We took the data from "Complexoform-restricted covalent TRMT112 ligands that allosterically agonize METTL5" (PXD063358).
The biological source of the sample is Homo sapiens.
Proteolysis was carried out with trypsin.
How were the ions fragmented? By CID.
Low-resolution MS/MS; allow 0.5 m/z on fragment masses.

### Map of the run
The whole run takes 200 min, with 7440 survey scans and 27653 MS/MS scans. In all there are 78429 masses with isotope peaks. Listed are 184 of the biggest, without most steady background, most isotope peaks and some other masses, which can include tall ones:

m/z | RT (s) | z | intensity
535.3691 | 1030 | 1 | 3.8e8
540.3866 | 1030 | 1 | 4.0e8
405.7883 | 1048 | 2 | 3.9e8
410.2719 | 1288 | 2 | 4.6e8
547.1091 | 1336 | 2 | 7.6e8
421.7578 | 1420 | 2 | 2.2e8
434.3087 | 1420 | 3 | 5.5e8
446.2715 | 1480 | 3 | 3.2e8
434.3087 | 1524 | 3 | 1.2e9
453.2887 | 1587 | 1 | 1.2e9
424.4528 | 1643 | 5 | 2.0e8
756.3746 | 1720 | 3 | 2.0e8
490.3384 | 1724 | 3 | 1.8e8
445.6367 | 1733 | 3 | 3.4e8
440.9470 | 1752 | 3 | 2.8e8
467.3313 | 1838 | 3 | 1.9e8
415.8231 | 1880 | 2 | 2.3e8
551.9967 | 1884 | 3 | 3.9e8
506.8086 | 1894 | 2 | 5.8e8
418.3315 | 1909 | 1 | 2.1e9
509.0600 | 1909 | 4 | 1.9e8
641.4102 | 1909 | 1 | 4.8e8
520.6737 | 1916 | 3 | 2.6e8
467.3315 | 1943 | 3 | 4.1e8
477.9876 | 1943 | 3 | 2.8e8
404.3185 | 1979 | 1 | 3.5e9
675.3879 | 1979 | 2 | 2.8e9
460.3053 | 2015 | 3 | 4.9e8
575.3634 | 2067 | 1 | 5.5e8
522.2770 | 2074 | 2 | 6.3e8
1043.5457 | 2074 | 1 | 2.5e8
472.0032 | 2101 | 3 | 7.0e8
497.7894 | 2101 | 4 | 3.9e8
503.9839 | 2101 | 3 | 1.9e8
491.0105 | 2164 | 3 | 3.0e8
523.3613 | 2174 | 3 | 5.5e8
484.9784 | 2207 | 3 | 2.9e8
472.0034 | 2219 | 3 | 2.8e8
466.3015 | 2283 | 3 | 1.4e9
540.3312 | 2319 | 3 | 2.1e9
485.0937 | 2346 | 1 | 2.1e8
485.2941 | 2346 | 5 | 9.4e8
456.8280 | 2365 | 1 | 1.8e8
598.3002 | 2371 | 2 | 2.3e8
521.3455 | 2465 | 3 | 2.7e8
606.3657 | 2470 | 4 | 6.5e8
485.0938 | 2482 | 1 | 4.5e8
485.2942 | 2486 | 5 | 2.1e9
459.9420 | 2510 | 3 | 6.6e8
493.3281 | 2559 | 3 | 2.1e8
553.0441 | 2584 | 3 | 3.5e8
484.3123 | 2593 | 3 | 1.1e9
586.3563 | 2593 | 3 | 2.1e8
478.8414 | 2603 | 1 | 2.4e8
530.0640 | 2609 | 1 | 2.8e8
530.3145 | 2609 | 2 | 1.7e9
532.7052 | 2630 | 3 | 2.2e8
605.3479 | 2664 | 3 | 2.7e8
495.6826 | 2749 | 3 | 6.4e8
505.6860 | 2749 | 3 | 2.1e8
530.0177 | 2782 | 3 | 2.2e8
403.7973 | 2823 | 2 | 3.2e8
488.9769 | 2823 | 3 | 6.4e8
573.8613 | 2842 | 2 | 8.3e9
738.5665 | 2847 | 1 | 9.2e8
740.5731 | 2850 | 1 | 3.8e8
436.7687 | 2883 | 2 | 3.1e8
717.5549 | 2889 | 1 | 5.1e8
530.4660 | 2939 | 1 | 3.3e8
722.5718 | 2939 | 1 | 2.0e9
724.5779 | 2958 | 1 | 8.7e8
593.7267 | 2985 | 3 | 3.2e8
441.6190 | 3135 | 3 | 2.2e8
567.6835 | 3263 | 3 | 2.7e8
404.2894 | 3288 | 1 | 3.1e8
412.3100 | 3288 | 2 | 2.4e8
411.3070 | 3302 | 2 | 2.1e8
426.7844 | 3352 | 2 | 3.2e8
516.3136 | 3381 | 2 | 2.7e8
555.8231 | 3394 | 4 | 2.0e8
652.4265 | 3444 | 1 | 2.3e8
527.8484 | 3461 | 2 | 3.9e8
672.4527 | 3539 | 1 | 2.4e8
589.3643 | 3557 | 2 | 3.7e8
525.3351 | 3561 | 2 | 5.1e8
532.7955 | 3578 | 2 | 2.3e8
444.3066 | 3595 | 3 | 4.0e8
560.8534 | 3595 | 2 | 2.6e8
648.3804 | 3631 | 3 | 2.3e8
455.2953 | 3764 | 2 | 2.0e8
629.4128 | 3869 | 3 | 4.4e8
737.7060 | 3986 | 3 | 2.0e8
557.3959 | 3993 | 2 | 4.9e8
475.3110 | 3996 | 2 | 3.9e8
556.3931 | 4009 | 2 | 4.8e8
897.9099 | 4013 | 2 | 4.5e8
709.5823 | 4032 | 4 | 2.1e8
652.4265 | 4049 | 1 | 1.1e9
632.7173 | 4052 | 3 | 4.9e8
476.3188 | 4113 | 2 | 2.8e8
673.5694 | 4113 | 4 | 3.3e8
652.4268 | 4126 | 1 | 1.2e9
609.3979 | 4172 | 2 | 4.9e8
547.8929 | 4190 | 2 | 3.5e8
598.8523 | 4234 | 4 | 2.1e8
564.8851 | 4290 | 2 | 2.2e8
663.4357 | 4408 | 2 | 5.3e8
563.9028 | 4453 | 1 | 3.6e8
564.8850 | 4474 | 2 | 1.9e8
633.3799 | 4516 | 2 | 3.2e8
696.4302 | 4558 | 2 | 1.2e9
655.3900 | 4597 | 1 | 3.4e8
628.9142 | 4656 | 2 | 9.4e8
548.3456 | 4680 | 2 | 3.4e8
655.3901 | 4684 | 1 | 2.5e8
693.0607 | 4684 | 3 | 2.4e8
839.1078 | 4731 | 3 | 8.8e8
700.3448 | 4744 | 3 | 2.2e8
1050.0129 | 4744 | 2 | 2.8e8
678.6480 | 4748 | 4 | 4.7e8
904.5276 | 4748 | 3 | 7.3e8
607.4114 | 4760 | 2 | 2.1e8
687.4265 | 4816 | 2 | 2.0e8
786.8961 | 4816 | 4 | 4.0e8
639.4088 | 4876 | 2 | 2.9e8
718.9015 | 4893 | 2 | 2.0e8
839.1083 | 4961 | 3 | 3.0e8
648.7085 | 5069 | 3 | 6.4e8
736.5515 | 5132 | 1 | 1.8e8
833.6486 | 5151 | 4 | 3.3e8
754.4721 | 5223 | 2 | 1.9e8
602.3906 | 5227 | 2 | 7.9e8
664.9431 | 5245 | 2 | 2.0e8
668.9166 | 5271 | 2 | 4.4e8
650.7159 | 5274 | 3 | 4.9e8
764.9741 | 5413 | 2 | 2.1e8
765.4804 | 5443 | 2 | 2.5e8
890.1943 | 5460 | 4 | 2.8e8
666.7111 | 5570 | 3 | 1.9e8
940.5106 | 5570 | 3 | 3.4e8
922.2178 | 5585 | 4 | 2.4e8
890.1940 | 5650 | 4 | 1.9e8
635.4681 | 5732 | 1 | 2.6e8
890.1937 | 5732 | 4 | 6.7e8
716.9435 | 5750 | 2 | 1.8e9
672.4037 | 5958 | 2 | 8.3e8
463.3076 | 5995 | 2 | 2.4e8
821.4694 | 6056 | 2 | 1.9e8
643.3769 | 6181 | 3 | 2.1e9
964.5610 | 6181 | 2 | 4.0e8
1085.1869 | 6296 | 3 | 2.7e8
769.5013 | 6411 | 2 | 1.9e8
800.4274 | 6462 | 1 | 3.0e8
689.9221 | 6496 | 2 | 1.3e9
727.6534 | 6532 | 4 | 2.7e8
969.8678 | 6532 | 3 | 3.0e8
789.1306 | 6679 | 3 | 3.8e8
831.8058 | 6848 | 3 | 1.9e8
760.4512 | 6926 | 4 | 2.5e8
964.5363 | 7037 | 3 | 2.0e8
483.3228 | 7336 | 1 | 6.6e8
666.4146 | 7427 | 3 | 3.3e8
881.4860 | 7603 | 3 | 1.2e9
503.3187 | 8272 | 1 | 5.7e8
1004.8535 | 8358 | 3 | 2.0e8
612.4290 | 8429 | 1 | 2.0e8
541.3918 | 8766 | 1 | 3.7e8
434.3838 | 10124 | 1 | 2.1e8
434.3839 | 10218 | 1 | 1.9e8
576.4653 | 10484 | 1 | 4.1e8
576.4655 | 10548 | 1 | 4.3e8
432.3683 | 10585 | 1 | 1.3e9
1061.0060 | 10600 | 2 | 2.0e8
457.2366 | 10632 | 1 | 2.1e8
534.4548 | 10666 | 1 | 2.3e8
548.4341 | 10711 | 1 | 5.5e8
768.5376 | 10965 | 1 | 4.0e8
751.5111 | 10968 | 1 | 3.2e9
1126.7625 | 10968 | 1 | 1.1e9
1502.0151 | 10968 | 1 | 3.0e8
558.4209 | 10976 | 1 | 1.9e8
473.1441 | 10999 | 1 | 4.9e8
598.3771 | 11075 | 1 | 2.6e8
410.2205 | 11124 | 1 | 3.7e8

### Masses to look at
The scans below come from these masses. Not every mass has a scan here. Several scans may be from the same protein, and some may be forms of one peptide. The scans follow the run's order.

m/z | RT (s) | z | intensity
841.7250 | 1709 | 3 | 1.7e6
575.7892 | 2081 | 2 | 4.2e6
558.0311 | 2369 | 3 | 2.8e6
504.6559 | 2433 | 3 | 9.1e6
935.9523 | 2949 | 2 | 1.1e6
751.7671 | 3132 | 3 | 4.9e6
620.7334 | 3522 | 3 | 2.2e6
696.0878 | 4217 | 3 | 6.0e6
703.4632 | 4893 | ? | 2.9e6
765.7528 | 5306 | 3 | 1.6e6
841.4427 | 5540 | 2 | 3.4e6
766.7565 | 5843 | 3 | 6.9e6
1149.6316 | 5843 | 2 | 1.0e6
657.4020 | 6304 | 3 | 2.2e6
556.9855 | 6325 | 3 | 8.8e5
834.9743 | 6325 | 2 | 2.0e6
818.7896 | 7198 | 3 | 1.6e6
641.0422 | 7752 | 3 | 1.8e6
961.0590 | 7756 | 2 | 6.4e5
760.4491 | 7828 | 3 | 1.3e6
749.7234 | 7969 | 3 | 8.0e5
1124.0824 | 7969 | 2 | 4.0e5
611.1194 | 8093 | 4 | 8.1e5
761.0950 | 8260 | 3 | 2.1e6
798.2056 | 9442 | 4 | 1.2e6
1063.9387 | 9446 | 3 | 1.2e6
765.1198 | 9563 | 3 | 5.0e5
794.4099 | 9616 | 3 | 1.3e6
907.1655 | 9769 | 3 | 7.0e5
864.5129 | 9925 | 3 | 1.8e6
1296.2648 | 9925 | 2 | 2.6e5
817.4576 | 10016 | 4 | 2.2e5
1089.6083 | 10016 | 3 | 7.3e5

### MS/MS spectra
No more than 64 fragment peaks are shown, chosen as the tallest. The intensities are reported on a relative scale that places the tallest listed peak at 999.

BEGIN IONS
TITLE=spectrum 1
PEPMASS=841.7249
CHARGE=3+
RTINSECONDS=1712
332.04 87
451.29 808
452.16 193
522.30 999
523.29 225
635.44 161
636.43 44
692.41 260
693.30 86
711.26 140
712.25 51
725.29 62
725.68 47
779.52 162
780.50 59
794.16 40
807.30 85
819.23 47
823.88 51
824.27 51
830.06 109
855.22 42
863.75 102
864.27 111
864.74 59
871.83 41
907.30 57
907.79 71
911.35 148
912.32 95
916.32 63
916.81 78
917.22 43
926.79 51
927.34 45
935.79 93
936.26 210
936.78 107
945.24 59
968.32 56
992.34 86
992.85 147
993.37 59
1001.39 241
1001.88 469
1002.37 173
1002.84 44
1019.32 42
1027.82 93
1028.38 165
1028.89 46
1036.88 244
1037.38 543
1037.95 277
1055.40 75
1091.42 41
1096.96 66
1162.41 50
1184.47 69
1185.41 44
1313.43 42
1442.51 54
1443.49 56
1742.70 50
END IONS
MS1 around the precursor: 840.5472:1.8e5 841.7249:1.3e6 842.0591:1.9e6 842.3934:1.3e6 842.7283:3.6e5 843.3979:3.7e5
Proposed sequence: SEDPPGQEAGSEEEGSSASGLAK[TMTpro]
Estimated probability: 0.99
Fragment ions: b3+ 332.04, y1+ 451.29, y1+ isotope 452.16, y2+ 522.30, y2+ isotope 523.29, y3+ 635.44, y3+ isotope 636.43, y4+ 692.41, b7+ 711.26, b7+ isotope 712.25, y5+ 779.52, y5+ isotope 780.50, y14++ 807.30, b18-H2O++ 863.75, b9+ 911.35, b9+ isotope 912.32, b19++ 916.32, b20-H2O++ 935.79, b10+ 968.32, b21-H2O++ 992.34, b21++ 1001.88, b22-H2O++ 1027.82, b22++ 1037.38, b11+ 1055.40, y20++ 1096.96, b12+ 1184.47, b12+ isotope 1185.41, b13+ 1313.43, b14+ 1442.51, b14+ isotope 1443.49

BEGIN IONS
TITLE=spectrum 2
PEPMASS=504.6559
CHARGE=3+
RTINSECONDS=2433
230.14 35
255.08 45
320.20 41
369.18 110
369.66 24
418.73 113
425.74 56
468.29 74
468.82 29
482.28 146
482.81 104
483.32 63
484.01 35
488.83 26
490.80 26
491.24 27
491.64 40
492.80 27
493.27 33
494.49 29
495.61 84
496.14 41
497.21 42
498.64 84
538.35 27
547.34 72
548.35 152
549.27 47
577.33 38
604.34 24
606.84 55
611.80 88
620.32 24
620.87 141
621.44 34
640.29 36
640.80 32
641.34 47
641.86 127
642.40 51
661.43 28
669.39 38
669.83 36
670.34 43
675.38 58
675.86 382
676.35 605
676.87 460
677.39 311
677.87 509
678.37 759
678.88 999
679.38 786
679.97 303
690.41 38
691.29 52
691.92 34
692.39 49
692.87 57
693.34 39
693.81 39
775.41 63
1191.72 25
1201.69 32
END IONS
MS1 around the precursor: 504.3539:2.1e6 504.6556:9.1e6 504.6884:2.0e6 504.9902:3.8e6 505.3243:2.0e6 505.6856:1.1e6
Proposed sequence: [TMTpro]-K[TMTpro]VVASFPR
Estimated probability: 0.98
Fragment ions: b1++ 369.18, b2++ 418.73, precursor-H2O+++ 498.64, b5++ 547.34, y5+ 577.33, b6-H2O++ 611.80, b6++ 620.87, b7++ 669.39, y6+ 676.35, y7+ 775.41

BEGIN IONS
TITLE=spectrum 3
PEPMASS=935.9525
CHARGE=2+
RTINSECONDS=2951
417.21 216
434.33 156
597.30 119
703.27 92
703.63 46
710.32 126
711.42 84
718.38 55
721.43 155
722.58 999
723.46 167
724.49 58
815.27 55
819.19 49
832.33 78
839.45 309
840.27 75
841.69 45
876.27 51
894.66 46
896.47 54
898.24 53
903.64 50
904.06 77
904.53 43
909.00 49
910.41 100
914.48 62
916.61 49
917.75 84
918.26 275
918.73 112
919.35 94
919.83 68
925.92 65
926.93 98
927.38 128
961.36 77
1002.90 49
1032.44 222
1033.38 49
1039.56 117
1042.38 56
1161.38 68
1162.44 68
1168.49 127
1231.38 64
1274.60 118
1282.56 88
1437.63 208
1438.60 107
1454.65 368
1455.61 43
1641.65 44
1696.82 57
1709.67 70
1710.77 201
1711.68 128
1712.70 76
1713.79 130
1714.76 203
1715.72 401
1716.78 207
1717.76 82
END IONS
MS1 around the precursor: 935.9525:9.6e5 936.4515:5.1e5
Proposed sequence: [TMTpro]-EYLEAEENGDLER
Estimated probability: 0.99
Fragment ions: y3+ 417.21, b1+ 434.33, b2+ 597.30, y6+ 703.27, b3+ 710.32, y7-NH3+ 815.27, y7+ 832.33, b4+ 839.45, b4+ isotope 840.27, b5+ 910.41, precursor-H2O++ 926.93, y8+ 961.36, y9+ 1032.44, y9+ isotope 1033.38, b6+ 1039.56, y10+ 1161.38, b7+ 1168.49, y11+ 1274.60, b8+ 1282.56, y12+ 1437.63, y12+ isotope 1438.60, b10+ 1454.65, b10+ isotope 1455.61, b12+ 1696.82

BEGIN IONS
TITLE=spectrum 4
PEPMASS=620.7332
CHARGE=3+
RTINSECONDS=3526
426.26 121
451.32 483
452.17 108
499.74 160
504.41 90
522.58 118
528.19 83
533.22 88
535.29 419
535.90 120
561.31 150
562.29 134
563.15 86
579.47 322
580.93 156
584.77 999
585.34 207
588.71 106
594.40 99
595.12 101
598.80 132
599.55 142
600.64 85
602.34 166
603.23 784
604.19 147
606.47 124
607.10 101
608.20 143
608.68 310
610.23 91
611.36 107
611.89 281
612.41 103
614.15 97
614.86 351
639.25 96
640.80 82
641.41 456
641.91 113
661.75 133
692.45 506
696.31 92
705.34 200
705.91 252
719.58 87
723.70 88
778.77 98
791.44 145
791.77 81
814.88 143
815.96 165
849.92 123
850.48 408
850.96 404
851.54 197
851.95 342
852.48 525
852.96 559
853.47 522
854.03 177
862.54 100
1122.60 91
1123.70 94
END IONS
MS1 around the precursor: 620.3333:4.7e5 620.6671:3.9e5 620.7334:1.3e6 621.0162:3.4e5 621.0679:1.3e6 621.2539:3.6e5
Proposed sequence: [TMTpro]-K[TMTpro]NFAVLQK[TMTpro]
Estimated probability: 0.99
Fragment ions: b2++ 426.26, y1+ 451.32, y1+ isotope 452.17, b4++ 535.29, y2+ 579.47, b5++ 584.77, precursor-H2O+++ 614.86, b6++ 641.41, y3+ 692.45, b7++ 705.91, y4+ 791.44, y5+ 862.54, y7+ 1123.70

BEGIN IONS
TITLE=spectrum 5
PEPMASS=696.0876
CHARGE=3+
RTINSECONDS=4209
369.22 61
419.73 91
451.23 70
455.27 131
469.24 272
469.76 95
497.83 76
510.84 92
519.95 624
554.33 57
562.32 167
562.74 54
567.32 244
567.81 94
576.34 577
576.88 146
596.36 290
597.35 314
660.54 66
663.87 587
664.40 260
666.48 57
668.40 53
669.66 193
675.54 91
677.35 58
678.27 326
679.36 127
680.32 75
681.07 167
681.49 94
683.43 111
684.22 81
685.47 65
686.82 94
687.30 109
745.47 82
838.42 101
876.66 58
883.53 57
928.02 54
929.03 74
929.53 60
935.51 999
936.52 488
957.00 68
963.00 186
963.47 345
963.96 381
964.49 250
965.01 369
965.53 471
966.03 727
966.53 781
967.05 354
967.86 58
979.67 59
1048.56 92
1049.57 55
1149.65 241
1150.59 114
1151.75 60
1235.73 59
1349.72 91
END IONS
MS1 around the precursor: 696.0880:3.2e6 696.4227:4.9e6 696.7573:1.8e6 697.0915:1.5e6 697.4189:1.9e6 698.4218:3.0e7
Proposed sequence: [TMTpro]-K[TMTpro]TVTIPSGSTLAFR
Estimated probability: 0.99
Fragment ions: b1++ 369.22, y8++ or b2++ 419.73, b3++ 469.24, b4++ 519.95, b5++ 576.34, y13-H2O++ 666.48, b7++ 668.40, y13++ 675.54, y6-NH3+ 677.35, y8+ or b2+ 838.42, y9+ 935.51, y9+ isotope 936.52, y10+ 1048.56, y10+ isotope 1049.57, y11+ 1149.65, y11+ isotope 1150.59, y13+ 1349.72

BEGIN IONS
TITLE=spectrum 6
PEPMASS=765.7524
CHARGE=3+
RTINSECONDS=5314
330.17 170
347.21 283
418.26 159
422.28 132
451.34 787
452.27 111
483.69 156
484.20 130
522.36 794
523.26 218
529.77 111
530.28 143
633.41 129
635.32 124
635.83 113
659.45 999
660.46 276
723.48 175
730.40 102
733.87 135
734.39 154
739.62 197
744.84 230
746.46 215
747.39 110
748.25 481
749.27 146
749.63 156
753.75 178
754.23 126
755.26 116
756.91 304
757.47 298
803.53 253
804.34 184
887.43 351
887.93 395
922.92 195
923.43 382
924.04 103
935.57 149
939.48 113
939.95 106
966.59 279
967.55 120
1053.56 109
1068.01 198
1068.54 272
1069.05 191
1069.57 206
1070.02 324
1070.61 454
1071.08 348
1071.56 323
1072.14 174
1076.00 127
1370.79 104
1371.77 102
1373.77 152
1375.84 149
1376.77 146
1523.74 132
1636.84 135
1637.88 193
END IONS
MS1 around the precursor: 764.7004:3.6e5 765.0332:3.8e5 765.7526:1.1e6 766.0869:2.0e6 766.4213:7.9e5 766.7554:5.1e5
Proposed sequence: [TMTpro]-ISQLGYSC[Carbamidomethyl]FYIHAK[TMTpro]
Estimated probability: 0.99
Fragment ions: b1+ 418.26, y1+ 451.34, y1+ isotope 452.27, y2+ 522.36, y2+ isotope 523.26, b3+ 633.41, y3+ 659.45, y3+ isotope 660.46, b4+ 746.46, b4+ isotope 747.39, b5+ 803.53, b12++ 887.93, b13++ 923.43, y5+ 935.57, y13++ 939.48, b6+ 966.59, b6+ isotope 967.55, b7+ 1053.56, b10+ 1523.74, b11+ 1636.84

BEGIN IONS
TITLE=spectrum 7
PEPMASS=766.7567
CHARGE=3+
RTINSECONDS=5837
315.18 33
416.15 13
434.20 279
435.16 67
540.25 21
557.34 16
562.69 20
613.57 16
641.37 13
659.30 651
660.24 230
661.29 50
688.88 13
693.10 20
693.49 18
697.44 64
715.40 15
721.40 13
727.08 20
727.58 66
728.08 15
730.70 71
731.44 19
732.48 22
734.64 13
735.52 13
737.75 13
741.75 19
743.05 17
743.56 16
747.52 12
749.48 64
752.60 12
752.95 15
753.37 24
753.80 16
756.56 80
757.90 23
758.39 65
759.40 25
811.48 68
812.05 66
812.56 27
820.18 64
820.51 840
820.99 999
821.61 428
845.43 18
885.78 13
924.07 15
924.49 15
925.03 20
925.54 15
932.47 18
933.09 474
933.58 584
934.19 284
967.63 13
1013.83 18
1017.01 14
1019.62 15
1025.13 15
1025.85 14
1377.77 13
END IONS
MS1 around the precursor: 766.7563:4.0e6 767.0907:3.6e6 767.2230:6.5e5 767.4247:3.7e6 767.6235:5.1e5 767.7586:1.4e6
Proposed sequence: [TMTpro]-LRPLLSQLGGNSVPQPGC[Carbamidomethyl]T
Estimated probability: 0.90
Fragment ions: y4+ 434.20, y4+ isotope 435.16, y6+ 659.30, y6+ isotope 660.24, b11++ 727.58, a4+ 756.56, y7+ 758.39, y7+ isotope 759.40, b13-H2O++ 811.48, b13++ 820.99, b15++ 933.09

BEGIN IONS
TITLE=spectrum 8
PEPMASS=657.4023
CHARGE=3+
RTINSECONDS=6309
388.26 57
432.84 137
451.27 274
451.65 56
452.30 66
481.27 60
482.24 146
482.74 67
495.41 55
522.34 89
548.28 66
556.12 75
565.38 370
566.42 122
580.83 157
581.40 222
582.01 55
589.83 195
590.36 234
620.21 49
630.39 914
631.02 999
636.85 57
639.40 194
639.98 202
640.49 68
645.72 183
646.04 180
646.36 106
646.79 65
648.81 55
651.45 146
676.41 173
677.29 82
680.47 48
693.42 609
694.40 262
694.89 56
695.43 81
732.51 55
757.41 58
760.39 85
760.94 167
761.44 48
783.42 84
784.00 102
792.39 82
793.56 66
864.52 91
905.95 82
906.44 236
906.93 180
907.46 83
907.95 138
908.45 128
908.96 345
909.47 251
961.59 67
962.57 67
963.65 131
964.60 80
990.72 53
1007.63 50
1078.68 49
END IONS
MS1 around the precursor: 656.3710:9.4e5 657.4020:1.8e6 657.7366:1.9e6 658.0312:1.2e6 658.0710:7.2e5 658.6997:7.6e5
Proposed sequence: [TMTpro]-YLVLAVNTVQNK[TMTpro]
Estimated probability: 0.99
Fragment ions: y1+ 451.27, b6++ 482.24, y2+ 565.38, y2+ isotope 566.42, b2+ 581.40, b8++ or y8++ 589.83, b9-H2O++ 630.39, b9++ 639.40, y9++ 646.04, precursor-H2O+++ 651.45, y3-NH3+ 676.41, y3-NH3+ isotope 677.29, b3+ 680.47, y3+ 693.42, y3+ isotope 694.40, b11++ 760.94, y4+ 792.39, b4+ 793.56, b5+ 864.52, b6+ 963.65, b6+ isotope 964.60, y6+ 1007.63

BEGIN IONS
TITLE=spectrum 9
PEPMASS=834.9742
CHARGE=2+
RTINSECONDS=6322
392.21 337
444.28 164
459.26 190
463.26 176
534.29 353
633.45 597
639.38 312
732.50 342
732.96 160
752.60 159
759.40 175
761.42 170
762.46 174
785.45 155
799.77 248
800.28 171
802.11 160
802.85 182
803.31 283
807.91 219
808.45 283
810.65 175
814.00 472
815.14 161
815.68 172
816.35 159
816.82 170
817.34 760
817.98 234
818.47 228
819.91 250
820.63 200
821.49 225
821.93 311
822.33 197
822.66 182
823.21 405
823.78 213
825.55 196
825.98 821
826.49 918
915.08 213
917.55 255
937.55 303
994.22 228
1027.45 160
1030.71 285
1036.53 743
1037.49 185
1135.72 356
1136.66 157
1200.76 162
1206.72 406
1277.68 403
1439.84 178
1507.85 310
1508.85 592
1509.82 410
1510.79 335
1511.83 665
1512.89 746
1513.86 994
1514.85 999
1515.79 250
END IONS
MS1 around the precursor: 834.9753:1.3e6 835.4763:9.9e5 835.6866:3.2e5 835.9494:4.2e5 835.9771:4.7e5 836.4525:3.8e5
Proposed sequence: [TMTpro]-SAAVVNAIGLYMR
Estimated probability: 0.99
Fragment ions: b1+ 392.21, b2+ 463.26, b3+ 534.29, b4+ 633.45, y5+ 639.38, b5+ 732.50, y6+ 752.60, precursor-H2O++ 825.98, b7+ 917.55, y8+ 937.55, b8+ 1030.71, y9+ 1036.53, y9+ isotope 1037.49, y10+ 1135.72, y10+ isotope 1136.66, b10+ 1200.76, y11+ 1206.72, y12+ 1277.68

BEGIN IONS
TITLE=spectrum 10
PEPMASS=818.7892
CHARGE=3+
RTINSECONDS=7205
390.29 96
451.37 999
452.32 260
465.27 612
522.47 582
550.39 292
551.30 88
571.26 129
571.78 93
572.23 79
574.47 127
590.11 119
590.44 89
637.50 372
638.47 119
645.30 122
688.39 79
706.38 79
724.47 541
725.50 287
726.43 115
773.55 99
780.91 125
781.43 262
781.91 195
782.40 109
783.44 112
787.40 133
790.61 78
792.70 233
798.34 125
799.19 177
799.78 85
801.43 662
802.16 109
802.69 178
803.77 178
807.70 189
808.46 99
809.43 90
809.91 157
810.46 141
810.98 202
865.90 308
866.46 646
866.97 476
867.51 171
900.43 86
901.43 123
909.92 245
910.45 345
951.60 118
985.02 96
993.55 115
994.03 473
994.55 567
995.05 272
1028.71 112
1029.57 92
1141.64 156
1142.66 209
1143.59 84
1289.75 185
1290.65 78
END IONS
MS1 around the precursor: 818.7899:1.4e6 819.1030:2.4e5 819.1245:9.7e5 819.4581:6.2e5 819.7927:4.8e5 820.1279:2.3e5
Proposed sequence: [TMTpro]-YTM[Oxidation]ALQIFSQGGISSVK[TMTpro]
Estimated probability: 0.99
Fragment ions: y1+ 451.37, y1+ isotope 452.32, y2+ 550.39, y3+ 637.50, y3+ isotope 638.47, y4-H2O+ 706.38, y4+ 724.47, y4+ isotope 725.50, b11++ 780.91, b4+ 787.40, b12++ 809.91, b13++ 865.90, b5+ 900.43, y7+ 951.60, y16++ 994.03, b6+ 1028.71, b6+ isotope 1029.57, b7+ 1141.64

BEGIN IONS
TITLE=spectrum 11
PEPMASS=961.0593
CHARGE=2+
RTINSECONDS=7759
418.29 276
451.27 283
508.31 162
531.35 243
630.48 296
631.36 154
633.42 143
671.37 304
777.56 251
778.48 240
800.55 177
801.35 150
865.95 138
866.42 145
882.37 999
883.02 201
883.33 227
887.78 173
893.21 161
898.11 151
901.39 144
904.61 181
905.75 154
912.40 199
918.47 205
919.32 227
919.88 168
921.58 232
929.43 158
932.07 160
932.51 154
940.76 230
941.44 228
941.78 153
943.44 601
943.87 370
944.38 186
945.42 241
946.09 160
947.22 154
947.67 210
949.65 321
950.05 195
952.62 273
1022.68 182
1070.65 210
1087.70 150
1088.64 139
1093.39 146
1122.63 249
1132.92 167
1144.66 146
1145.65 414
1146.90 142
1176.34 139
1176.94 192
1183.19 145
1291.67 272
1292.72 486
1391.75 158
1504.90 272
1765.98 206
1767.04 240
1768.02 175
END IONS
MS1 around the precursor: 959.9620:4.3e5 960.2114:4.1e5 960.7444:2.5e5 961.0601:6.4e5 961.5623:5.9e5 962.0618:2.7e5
Proposed sequence: [TMTpro]-LLVFGGMVEYGK[TMTpro]
Estimated probability: 0.99
Fragment ions: b1+ 418.29, y1+ 451.27, y2+ 508.31, b2+ 531.35, b3+ 630.48, b3+ isotope 631.36, y3+ 671.37, b4+ 777.56, y4+ 800.55, b7+ 1022.68, y7+ 1087.70, y8+ 1144.66, y9+ 1291.67

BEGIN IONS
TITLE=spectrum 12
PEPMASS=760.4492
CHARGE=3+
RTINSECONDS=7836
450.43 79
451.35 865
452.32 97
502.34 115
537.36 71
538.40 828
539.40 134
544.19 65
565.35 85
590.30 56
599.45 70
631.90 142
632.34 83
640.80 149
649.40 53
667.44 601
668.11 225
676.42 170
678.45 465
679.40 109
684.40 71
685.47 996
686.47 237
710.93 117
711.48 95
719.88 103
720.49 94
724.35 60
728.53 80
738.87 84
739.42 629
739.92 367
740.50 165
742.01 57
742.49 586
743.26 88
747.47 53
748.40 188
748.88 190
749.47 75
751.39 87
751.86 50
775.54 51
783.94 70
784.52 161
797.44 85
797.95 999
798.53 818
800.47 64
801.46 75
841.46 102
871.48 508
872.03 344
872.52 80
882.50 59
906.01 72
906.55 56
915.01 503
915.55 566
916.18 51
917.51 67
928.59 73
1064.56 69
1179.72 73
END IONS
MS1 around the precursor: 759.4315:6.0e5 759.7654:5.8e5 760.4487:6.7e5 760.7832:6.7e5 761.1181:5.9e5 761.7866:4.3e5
Proposed sequence: [TMTpro]-LM[Oxidation]LPPPPLTASGVFSK[TMTpro]
Estimated probability: 0.99
Fragment ions: y1+ 451.35, y1+ isotope 452.32, a2+ 537.36, y2+ 538.40, y2+ isotope 539.40, b2+ 565.35, b8++ 590.30, b9-H2O++ 631.90, b9++ 640.80, b10-H2O++ or y3-H2O+ 667.44, b10++ 676.42, b3+ 678.45, b3+ isotope 679.40, y3+ 685.47, y3+ isotope 686.47, b11-H2O++ 710.93, b11++ 719.88, b12-H2O++ 739.42, a4+ 747.47, b12++ 748.88, b4+ 775.54, y4+ 784.52, b13++ 797.95, y13++ 801.46, y5+ 841.46, b14++ 871.48, b15-H2O++ 906.01, b15++ 915.01, y6+ 928.59, b8+ 1179.72

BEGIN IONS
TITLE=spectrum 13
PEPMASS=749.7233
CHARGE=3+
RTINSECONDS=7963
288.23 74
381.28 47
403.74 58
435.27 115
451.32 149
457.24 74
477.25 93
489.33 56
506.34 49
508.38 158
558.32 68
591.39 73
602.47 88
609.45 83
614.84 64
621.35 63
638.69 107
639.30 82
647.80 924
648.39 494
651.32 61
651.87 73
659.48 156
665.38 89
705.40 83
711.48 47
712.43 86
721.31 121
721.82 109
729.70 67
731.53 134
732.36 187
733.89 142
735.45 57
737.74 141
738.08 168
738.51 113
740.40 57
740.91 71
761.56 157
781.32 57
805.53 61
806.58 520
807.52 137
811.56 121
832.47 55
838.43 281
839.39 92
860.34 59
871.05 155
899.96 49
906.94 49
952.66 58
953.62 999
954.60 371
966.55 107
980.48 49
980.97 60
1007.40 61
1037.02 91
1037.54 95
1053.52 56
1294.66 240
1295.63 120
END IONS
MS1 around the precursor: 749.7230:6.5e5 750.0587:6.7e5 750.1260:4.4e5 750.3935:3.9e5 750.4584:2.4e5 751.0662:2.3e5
Proposed sequence: [TMTpro]-LAIGFFPGSSQGC[Carbamidomethyl]DAFLR
Estimated probability: 0.99
Fragment ions: y2+ 288.23, y3+ 435.27, y4+ 506.34, b3+ 602.47, y5+ 621.35, y12++ 647.80, b4+ 659.48, b11++ 705.40, y13-H2O++ 712.43, y13++ 721.31, b12++ 733.89, y6+ 781.32, b5+ 806.58, b5+ isotope 807.52, y7+ 838.43, y7+ isotope 839.39, y16-H2O++ 871.05, b6+ 953.62, b6+ isotope 954.60, y8+ 966.55, b16++ 980.48, b17++ 1037.02, y9+ 1053.52, y12+ 1294.66, y12+ isotope 1295.63

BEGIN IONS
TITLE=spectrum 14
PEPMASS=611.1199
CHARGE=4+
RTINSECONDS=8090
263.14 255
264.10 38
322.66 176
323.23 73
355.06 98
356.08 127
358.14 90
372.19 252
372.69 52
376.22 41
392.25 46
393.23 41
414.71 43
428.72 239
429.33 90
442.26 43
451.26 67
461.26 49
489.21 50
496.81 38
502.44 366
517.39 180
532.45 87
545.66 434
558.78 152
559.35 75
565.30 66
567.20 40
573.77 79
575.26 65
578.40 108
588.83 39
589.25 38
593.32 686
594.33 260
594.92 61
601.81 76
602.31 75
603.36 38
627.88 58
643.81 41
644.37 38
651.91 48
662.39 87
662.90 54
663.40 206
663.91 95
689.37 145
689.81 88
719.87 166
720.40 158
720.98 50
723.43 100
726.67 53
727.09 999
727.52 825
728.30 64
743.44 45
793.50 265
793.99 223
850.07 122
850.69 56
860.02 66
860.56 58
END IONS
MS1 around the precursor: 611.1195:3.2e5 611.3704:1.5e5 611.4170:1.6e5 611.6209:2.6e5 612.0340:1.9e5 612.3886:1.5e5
Proposed sequence: [TMTpro]-HSDVLFLAVK[TMTpro]PHIIPF
Estimated probability: 0.99
Fragment ions: y2+ 263.14, b3++ 322.66, y3-H2O+ 358.14, b4++ 372.19, y3+ 376.22, b5++ 428.72, b1+ 442.26, y4+ 489.21, b6++ 502.44, b7++ 558.78, y7++ 578.40, y8++ 627.88, b3+ 644.37, y9++ 663.40, y10++ 719.87, y6+ 723.43, b14+++ 727.09, b4+ 743.44, y11++ 793.50, y12++ 850.07, b10++ 860.02

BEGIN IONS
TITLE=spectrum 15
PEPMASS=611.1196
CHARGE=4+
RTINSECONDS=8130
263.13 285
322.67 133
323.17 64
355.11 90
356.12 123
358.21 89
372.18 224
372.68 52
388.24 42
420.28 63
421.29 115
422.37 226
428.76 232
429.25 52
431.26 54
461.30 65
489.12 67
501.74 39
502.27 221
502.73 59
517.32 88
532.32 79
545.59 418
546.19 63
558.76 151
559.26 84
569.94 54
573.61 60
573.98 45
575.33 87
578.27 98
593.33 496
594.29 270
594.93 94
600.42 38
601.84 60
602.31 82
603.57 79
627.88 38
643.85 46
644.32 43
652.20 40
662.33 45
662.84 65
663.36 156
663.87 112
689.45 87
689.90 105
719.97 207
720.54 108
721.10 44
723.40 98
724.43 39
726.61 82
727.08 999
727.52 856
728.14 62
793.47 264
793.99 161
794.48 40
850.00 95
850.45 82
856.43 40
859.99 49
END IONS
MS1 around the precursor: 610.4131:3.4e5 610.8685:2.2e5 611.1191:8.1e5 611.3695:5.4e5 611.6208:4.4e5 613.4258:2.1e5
The same precursor as scan 14. Shared peaks include that scan's b14+++, y2+, y6+, y8++, y9++, y10++, y11++ and y12++.
Proposed sequence: [TMTpro]-HSDVLFLAVK[TMTpro]PHIIPF
Estimated probability: 0.99
Fragment ions: y2+ 263.13, b3++ 322.67, y3-H2O+ 358.21, b4++ 372.18, b5++ 428.76, b6++ 502.27, b7++ 558.76, y8++ 627.88, b9++ 643.85, b3+ 644.32, y9++ 663.36, y10++ 719.97, y6+ 723.40, y6+ isotope 724.43, b14+++ 727.08, y11++ 793.47, y12++ 850.00, b5+ 856.43, b10++ 859.99

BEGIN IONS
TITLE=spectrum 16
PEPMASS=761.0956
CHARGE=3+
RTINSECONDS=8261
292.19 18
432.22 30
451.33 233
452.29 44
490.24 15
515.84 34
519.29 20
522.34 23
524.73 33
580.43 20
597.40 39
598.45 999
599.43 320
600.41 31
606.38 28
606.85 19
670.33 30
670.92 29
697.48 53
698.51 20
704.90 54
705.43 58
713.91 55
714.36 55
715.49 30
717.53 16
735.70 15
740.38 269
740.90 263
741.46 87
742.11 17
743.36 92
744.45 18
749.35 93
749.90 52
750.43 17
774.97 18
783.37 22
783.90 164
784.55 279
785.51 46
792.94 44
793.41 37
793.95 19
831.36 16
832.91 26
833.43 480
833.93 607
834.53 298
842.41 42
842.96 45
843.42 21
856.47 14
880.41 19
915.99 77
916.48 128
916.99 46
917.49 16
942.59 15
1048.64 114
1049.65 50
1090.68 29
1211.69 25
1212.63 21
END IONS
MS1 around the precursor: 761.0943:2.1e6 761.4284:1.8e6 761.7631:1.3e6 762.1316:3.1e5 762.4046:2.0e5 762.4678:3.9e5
Proposed sequence: [TMTpro]-LWTETIYQSASVFK[TMTpro]
Estimated probability: 0.99
Fragment ions: y1+ 451.33, y1+ isotope 452.29, b7-H2O++ 597.40, y2+ 598.45, y2+ isotope 599.43, b7++ 606.38, b8++ 670.33, y3+ 697.48, y3+ isotope 698.51, b9-H2O++ 704.90, b3+ 705.43, b9++ 713.91, b10-H2O++ 740.38, b10++ 749.35, b11-H2O++ 783.90, y4+ 784.55, y4+ isotope 785.51, b11++ 792.94, b12-H2O++ 833.93, b12++ 842.41, b13++ 916.48, y6+ 942.59, b6+ 1048.64, b6+ isotope 1049.65, b7+ 1211.69, b7+ isotope 1212.63

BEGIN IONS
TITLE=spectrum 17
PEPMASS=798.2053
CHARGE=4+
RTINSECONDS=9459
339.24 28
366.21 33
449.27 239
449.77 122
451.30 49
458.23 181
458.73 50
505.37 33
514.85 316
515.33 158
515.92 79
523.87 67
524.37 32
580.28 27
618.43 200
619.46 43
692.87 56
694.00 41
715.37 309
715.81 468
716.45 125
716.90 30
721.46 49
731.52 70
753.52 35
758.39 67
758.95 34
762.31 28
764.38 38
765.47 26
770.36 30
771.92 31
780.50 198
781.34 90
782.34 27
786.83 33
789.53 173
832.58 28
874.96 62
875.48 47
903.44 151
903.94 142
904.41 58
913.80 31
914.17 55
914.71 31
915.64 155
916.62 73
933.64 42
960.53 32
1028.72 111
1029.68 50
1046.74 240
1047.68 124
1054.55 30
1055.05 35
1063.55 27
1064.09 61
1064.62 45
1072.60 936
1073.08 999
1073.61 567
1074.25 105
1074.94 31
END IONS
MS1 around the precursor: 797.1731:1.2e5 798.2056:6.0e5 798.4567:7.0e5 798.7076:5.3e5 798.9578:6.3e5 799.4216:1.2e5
Proposed sequence: [TMTpro]-SLLLTTIPQIGSTEWSETLHNLK[TMTpro]
Estimated probability: 0.99
Fragment ions: y1+ 451.30, b2+ 505.37, y6++ 515.33, b3+ 618.43, b3+ isotope 619.46, y16+++ 715.81, b4+ 731.52, b5+ 832.58, y12++ 874.96, y13++ 903.44, b6-H2O+ 915.64, b6-H2O+ isotope 916.62, b6+ 933.64, b7-H2O+ 1028.72, b7+ 1046.74, b7+ isotope 1047.68, y16++ 1072.60

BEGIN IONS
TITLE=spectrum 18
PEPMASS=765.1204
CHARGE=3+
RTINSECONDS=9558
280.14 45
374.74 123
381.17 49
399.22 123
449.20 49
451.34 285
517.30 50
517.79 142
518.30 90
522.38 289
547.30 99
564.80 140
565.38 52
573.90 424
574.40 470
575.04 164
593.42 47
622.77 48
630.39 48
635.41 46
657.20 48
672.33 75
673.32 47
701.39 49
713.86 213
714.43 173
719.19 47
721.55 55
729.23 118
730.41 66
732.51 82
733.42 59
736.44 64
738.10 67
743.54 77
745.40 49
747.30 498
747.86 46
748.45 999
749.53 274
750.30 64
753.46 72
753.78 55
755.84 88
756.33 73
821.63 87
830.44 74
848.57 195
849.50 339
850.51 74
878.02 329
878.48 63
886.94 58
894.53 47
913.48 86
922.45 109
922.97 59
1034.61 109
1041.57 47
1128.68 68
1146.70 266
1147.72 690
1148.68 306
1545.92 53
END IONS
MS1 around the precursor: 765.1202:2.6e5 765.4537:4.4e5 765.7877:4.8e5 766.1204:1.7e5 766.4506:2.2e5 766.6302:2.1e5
Proposed sequence: [TMTpro]-VLPSFWIPSLTPEAK[TMTpro]
Estimated probability: 0.99
Fragment ions: y4++ 374.74, y1+ 451.34, b2+ 517.30, b6++ 517.79, y2+ 522.38, y8++ 573.90, y9++ 630.39, b4+ 701.39, b10-H2O++ 713.86, y4+ 748.45, y4+ isotope 749.53, b5-H2O+ 830.44, b5+ 848.57, y5+ 849.50, y5+ isotope 850.51, b14++ 922.45, b6+ 1034.61, y8-H2O+ 1128.68, y8+ 1146.70, b7+ 1147.72, b7+ isotope 1148.68, b11+ 1545.92

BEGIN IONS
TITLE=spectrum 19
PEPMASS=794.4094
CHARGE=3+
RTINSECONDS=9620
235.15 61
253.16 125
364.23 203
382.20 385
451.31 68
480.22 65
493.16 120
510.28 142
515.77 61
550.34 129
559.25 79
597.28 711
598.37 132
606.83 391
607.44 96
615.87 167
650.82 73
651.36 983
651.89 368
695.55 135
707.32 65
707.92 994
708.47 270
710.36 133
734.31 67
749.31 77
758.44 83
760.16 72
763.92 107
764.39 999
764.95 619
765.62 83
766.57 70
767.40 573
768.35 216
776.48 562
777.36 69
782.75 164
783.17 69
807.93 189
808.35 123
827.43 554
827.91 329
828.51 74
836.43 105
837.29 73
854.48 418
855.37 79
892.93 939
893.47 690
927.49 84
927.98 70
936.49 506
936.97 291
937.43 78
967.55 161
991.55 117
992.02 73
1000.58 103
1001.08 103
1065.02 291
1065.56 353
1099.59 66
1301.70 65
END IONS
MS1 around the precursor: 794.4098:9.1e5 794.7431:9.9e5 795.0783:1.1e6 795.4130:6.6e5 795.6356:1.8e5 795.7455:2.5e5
Proposed sequence: [TMTpro]-M[Oxidation]C[Carbamidomethyl]ALYASLALLSGLSQEPH
Estimated probability: 0.99
Fragment ions: y2-H2O+ 235.15, y2+ 253.16, y3-H2O+ 364.23, y3+ 382.20, y4-NH3+ 493.16, y4+ 510.28, y5+ 597.28, y5+ isotope 598.37, b8++ 615.87, b9++ 651.36, b10++ 707.92, y6+ 710.36, y7-H2O+ 749.31, b11++ 764.39, y7+ 767.40, y7+ isotope 768.35, b12++ 807.93, b13-H2O++ 827.43, b13++ or y8-H2O+ 836.43, y8+ 854.48, y8+ isotope 855.37, b14++ 892.93, b15-H2O++ 927.49, b15++ 936.49, y9+ 967.55, b16-H2O++ 991.55, b16++ 1000.58, b17++ 1065.02, b7-H2O+ 1099.59, b9+ 1301.70

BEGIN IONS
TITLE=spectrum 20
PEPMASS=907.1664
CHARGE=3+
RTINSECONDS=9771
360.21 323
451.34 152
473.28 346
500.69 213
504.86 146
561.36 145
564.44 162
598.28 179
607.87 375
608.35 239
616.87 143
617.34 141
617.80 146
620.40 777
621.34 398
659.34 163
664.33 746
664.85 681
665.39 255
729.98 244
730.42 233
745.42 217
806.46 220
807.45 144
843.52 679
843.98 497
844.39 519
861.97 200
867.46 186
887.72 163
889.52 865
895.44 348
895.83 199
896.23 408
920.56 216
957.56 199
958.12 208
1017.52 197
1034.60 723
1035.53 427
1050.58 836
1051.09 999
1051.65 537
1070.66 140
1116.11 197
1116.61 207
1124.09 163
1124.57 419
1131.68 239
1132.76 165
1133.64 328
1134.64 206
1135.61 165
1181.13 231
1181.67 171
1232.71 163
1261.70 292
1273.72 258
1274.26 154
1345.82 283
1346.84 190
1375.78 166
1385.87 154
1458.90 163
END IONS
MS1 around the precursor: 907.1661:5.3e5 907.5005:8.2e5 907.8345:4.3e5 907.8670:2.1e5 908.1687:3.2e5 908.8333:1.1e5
Proposed sequence: [TMTpro]-QLAQDTGLTILQVNNWFINAR
Estimated probability: 0.99
Fragment ions: y3+ 360.21, y4+ 473.28, b3+ 617.34, y5+ 620.40, y5+ isotope 621.34, b10-H2O++ 664.33, b11++ 729.98, b4+ 745.42, y6+ 806.46, y6+ isotope 807.45, b13++ 843.52, y7+ 920.56, b15++ 957.56, y8-NH3+ 1017.52, y8+ 1034.60, y8+ isotope 1035.53, b16++ 1050.58, y9-NH3+ 1116.61, b17++ 1124.57, b8+ 1131.68, b8+ isotope 1132.76, y9+ 1133.64, y9+ isotope 1134.64, b9+ 1232.71, y10+ 1261.70, b10+ 1345.82, b10+ isotope 1346.84, b11+ 1458.90

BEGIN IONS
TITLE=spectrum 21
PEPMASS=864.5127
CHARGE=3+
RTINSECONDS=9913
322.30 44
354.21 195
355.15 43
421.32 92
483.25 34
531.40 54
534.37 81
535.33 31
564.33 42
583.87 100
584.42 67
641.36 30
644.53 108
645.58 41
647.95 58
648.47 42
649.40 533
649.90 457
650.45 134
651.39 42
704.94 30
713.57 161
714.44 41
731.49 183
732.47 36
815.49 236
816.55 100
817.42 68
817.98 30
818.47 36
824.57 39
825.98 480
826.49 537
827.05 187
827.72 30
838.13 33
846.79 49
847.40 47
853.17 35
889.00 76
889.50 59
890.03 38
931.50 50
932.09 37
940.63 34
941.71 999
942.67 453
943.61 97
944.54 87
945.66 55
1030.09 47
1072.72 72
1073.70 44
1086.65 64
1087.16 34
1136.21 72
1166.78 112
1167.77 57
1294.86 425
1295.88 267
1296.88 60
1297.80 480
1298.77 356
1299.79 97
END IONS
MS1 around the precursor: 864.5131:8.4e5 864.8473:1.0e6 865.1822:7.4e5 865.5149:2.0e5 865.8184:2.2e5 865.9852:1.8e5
Proposed sequence: [TMTpro]-LILSPLPGAQPQQEPLALVFR
Estimated probability: 0.99
Fragment ions: y2+ 322.30, y3+ 421.32, b2+ 531.40, y4+ 534.37, y4+ isotope 535.33, b9++ 583.87, b3+ 644.53, b3+ isotope 645.58, b10++ 647.95, y11++ 649.40, y12++ or b4-H2O+ 713.57, b4+ 731.49, b4+ isotope 732.47, y7+ 815.49, y7+ isotope 816.55, b13++ 824.57, y15++ 825.98, b6+ 941.71, b6+ isotope 942.67, y9+ 1072.72, y9+ isotope 1073.70, b9+ 1166.78, b9+ isotope 1167.77, b10+ 1294.86, b10+ isotope 1295.88, y11+ 1297.80, y11+ isotope 1298.77

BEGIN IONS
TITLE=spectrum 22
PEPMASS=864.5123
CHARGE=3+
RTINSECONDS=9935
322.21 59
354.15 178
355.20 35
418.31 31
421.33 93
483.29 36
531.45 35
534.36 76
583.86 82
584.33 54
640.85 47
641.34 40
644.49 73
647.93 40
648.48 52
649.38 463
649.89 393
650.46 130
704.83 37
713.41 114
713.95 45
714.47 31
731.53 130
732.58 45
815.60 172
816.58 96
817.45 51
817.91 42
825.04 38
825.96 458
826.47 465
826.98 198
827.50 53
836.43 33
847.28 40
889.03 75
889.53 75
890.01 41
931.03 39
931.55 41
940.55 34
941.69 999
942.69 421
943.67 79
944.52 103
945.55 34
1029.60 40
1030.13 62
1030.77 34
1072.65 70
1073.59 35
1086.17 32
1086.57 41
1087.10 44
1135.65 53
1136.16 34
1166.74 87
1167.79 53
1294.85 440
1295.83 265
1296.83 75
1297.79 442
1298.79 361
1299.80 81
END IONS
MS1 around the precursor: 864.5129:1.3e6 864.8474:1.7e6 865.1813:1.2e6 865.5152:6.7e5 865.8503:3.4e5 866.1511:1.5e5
Same precursor as scan 21 and at about the same time. Recurring here: that scan's y2+, y3+, y4+, y7+, y9+, y11+, y11++ and y15++.
Proposed sequence: [TMTpro]-LILSPLPGAQPQQEPLALVFR
Estimated probability: 0.99
Fragment ions: y2+ 322.21, b1+ 418.31, y3+ 421.33, b2+ 531.45, y4+ 534.36, b9++ 583.86, b3+ 644.49, b10++ 647.93, y11++ 649.38, y12++ 713.41, b4+ 731.53, b4+ isotope 732.58, y7+ 815.60, y7+ isotope 816.58, y15++ 825.96, b14++ 889.03, y17++ 931.03, b6+ 941.69, b6+ isotope 942.69, y8+ 944.52, y8+ isotope 945.55, b17++ 1029.60, y9+ 1072.65, y9+ isotope 1073.59, b18++ 1086.17, b9+ 1166.74, b9+ isotope 1167.79, b10+ 1294.85, b10+ isotope 1295.83, y11+ 1297.79, y11+ isotope 1298.79

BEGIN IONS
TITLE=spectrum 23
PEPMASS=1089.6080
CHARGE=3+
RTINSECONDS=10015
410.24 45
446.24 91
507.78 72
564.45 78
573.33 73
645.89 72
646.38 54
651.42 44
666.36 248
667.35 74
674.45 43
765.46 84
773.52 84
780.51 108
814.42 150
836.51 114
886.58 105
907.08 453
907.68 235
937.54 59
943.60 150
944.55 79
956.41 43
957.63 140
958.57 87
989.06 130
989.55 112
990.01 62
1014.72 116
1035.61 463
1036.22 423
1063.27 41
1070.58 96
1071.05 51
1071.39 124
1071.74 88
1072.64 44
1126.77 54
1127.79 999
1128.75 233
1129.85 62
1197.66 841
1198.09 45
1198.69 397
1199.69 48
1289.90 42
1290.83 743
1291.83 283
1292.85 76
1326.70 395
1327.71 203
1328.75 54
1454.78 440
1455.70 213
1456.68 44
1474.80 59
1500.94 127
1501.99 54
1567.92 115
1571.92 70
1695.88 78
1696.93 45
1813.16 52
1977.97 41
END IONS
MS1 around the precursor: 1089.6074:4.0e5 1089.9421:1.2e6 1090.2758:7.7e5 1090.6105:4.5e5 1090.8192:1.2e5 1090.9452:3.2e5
Proposed sequence: [TMTpro]-QLQVLAGIYPIAQIQEPYTAVGYLASR
Estimated probability: 0.99
Fragment ions: y4+ 446.24, b8++ 564.45, b9++ 645.89, a3+ 646.38, y6+ 666.36, y6+ isotope 667.35, b3+ 674.45, y7+ 765.46, b4+ 773.52, y8+ 836.51, b5+ 886.58, b14++ 907.08, y9+ 937.54, b6+ 957.63, b6+ isotope 958.57, y18++ 989.06, b7+ 1014.72, b16++ 1035.61, y19++ 1070.58, b8+ 1127.79, b8+ isotope 1128.75, y11+ 1197.66, b9+ 1290.83, b9+ isotope 1291.83, y12+ 1326.70, y12+ isotope 1327.71, y13+ 1454.78, y13+ isotope 1455.70, b11+ 1500.94, b11+ isotope 1501.99, y14+ 1567.92, b12+ 1571.92, y15+ 1695.88, y15+ isotope 1696.93, b14+ 1813.16

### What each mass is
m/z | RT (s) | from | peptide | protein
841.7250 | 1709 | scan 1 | SEDPPGQEAGSEEEGSSASGLAK[TMTpro] | CLUH
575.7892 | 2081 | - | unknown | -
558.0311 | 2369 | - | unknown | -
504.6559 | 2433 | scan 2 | [TMTpro]-K[TMTpro]VVASFPR | DNA2
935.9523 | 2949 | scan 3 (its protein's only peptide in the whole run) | [TMTpro]-EYLEAEENGDLER | ESS2 (rests on one peptide)
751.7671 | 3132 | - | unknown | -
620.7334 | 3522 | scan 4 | [TMTpro]-K[TMTpro]NFAVLQK[TMTpro] | CLUH
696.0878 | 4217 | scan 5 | [TMTpro]-K[TMTpro]TVTIPSGSTLAFR | GSDMD
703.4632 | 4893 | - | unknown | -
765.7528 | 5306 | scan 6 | [TMTpro]-ISQLGYSC[Carbamidomethyl]FYIHAK[TMTpro] | DDX6
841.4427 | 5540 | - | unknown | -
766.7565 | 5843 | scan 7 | [TMTpro]-LRPLLSQLGGNSVPQPGC[Carbamidomethyl]T | ARHGEF1
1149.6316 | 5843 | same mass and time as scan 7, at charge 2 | [TMTpro]-LRPLLSQLGGNSVPQPGC[Carbamidomethyl]T | ARHGEF1
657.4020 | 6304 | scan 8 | [TMTpro]-YLVLAVNTVQNK[TMTpro] | DNA2
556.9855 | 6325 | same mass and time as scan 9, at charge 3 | [TMTpro]-SAAVVNAIGLYMR | ARHGEF1
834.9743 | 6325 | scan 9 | [TMTpro]-SAAVVNAIGLYMR | ARHGEF1
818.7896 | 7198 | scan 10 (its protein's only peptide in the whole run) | [TMTpro]-YTM[Oxidation]ALQIFSQGGISSVK[TMTpro] | TGM3 (rests on one peptide)
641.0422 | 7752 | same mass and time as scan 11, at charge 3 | [TMTpro]-LLVFGGMVEYGK[TMTpro] | HCFC1
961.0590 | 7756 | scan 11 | [TMTpro]-LLVFGGMVEYGK[TMTpro] | HCFC1
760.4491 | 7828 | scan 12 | [TMTpro]-LM[Oxidation]LPPPPLTASGVFSK[TMTpro] | LIG1
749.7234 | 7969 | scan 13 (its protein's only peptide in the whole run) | [TMTpro]-LAIGFFPGSSQGC[Carbamidomethyl]DAFLR | KDM4B (rests on one peptide)
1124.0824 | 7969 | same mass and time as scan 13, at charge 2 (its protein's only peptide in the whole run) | [TMTpro]-LAIGFFPGSSQGC[Carbamidomethyl]DAFLR | KDM4B (rests on one peptide)
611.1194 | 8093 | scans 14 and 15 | [TMTpro]-HSDVLFLAVK[TMTpro]PHIIPF | PYCR2 (or a close relative)
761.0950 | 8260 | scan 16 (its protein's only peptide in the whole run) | [TMTpro]-LWTETIYQSASVFK[TMTpro] | SEC14L1 (rests on one peptide)
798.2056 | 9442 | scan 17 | [TMTpro]-SLLLTTIPQIGSTEWSETLHNLK[TMTpro] | MTAP
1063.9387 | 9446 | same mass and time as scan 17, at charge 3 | [TMTpro]-SLLLTTIPQIGSTEWSETLHNLK[TMTpro] | MTAP
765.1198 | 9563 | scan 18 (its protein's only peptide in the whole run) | [TMTpro]-VLPSFWIPSLTPEAK[TMTpro] | NOSIP (rests on one peptide)
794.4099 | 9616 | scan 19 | [TMTpro]-M[Oxidation]C[Carbamidomethyl]ALYASLALLSGLSQEPH | GSDMD
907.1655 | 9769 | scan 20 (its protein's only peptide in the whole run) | [TMTpro]-QLAQDTGLTILQVNNWFINAR | MEIS3P1 (or a close relative) (rests on one peptide)
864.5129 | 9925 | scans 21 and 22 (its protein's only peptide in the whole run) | [TMTpro]-LILSPLPGAQPQQEPLALVFR | NEIL1 (rests on one peptide)
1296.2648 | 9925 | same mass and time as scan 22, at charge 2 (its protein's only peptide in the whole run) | [TMTpro]-LILSPLPGAQPQQEPLALVFR | NEIL1 (rests on one peptide)
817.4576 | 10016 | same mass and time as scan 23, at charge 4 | [TMTpro]-QLQVLAGIYPIAQIQEPYTAVGYLASR | GNL1
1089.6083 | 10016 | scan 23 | [TMTpro]-QLQVLAGIYPIAQIQEPYTAVGYLASR | GNL1

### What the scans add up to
- Scans 1 and 4: 2 peptides of Clustered mitochondria protein homolog (CLUH, O75153). These scans cover residues 295-302 and 654-676 of its 1309 residues.
- Scans 2 and 8: 2 peptides of DNA replication ATP-dependent helicase/nuclease DNA2 (DNA2, P51530). These scans cover residues 29-36 and 47-58 of its 1060 residues.
- Scans 5 and 19: 2 peptides of Gasdermin-D (GSDMD, P57764). These scans cover residues 204-217 and 466-484 of its 484 residues.
- Scans 7 and 9: 2 peptides of Rho guanine nucleotide exchange factor 1 (ARHGEF1, Q92888). These scans cover residues 215-227 and 894-912 of its 912 residues.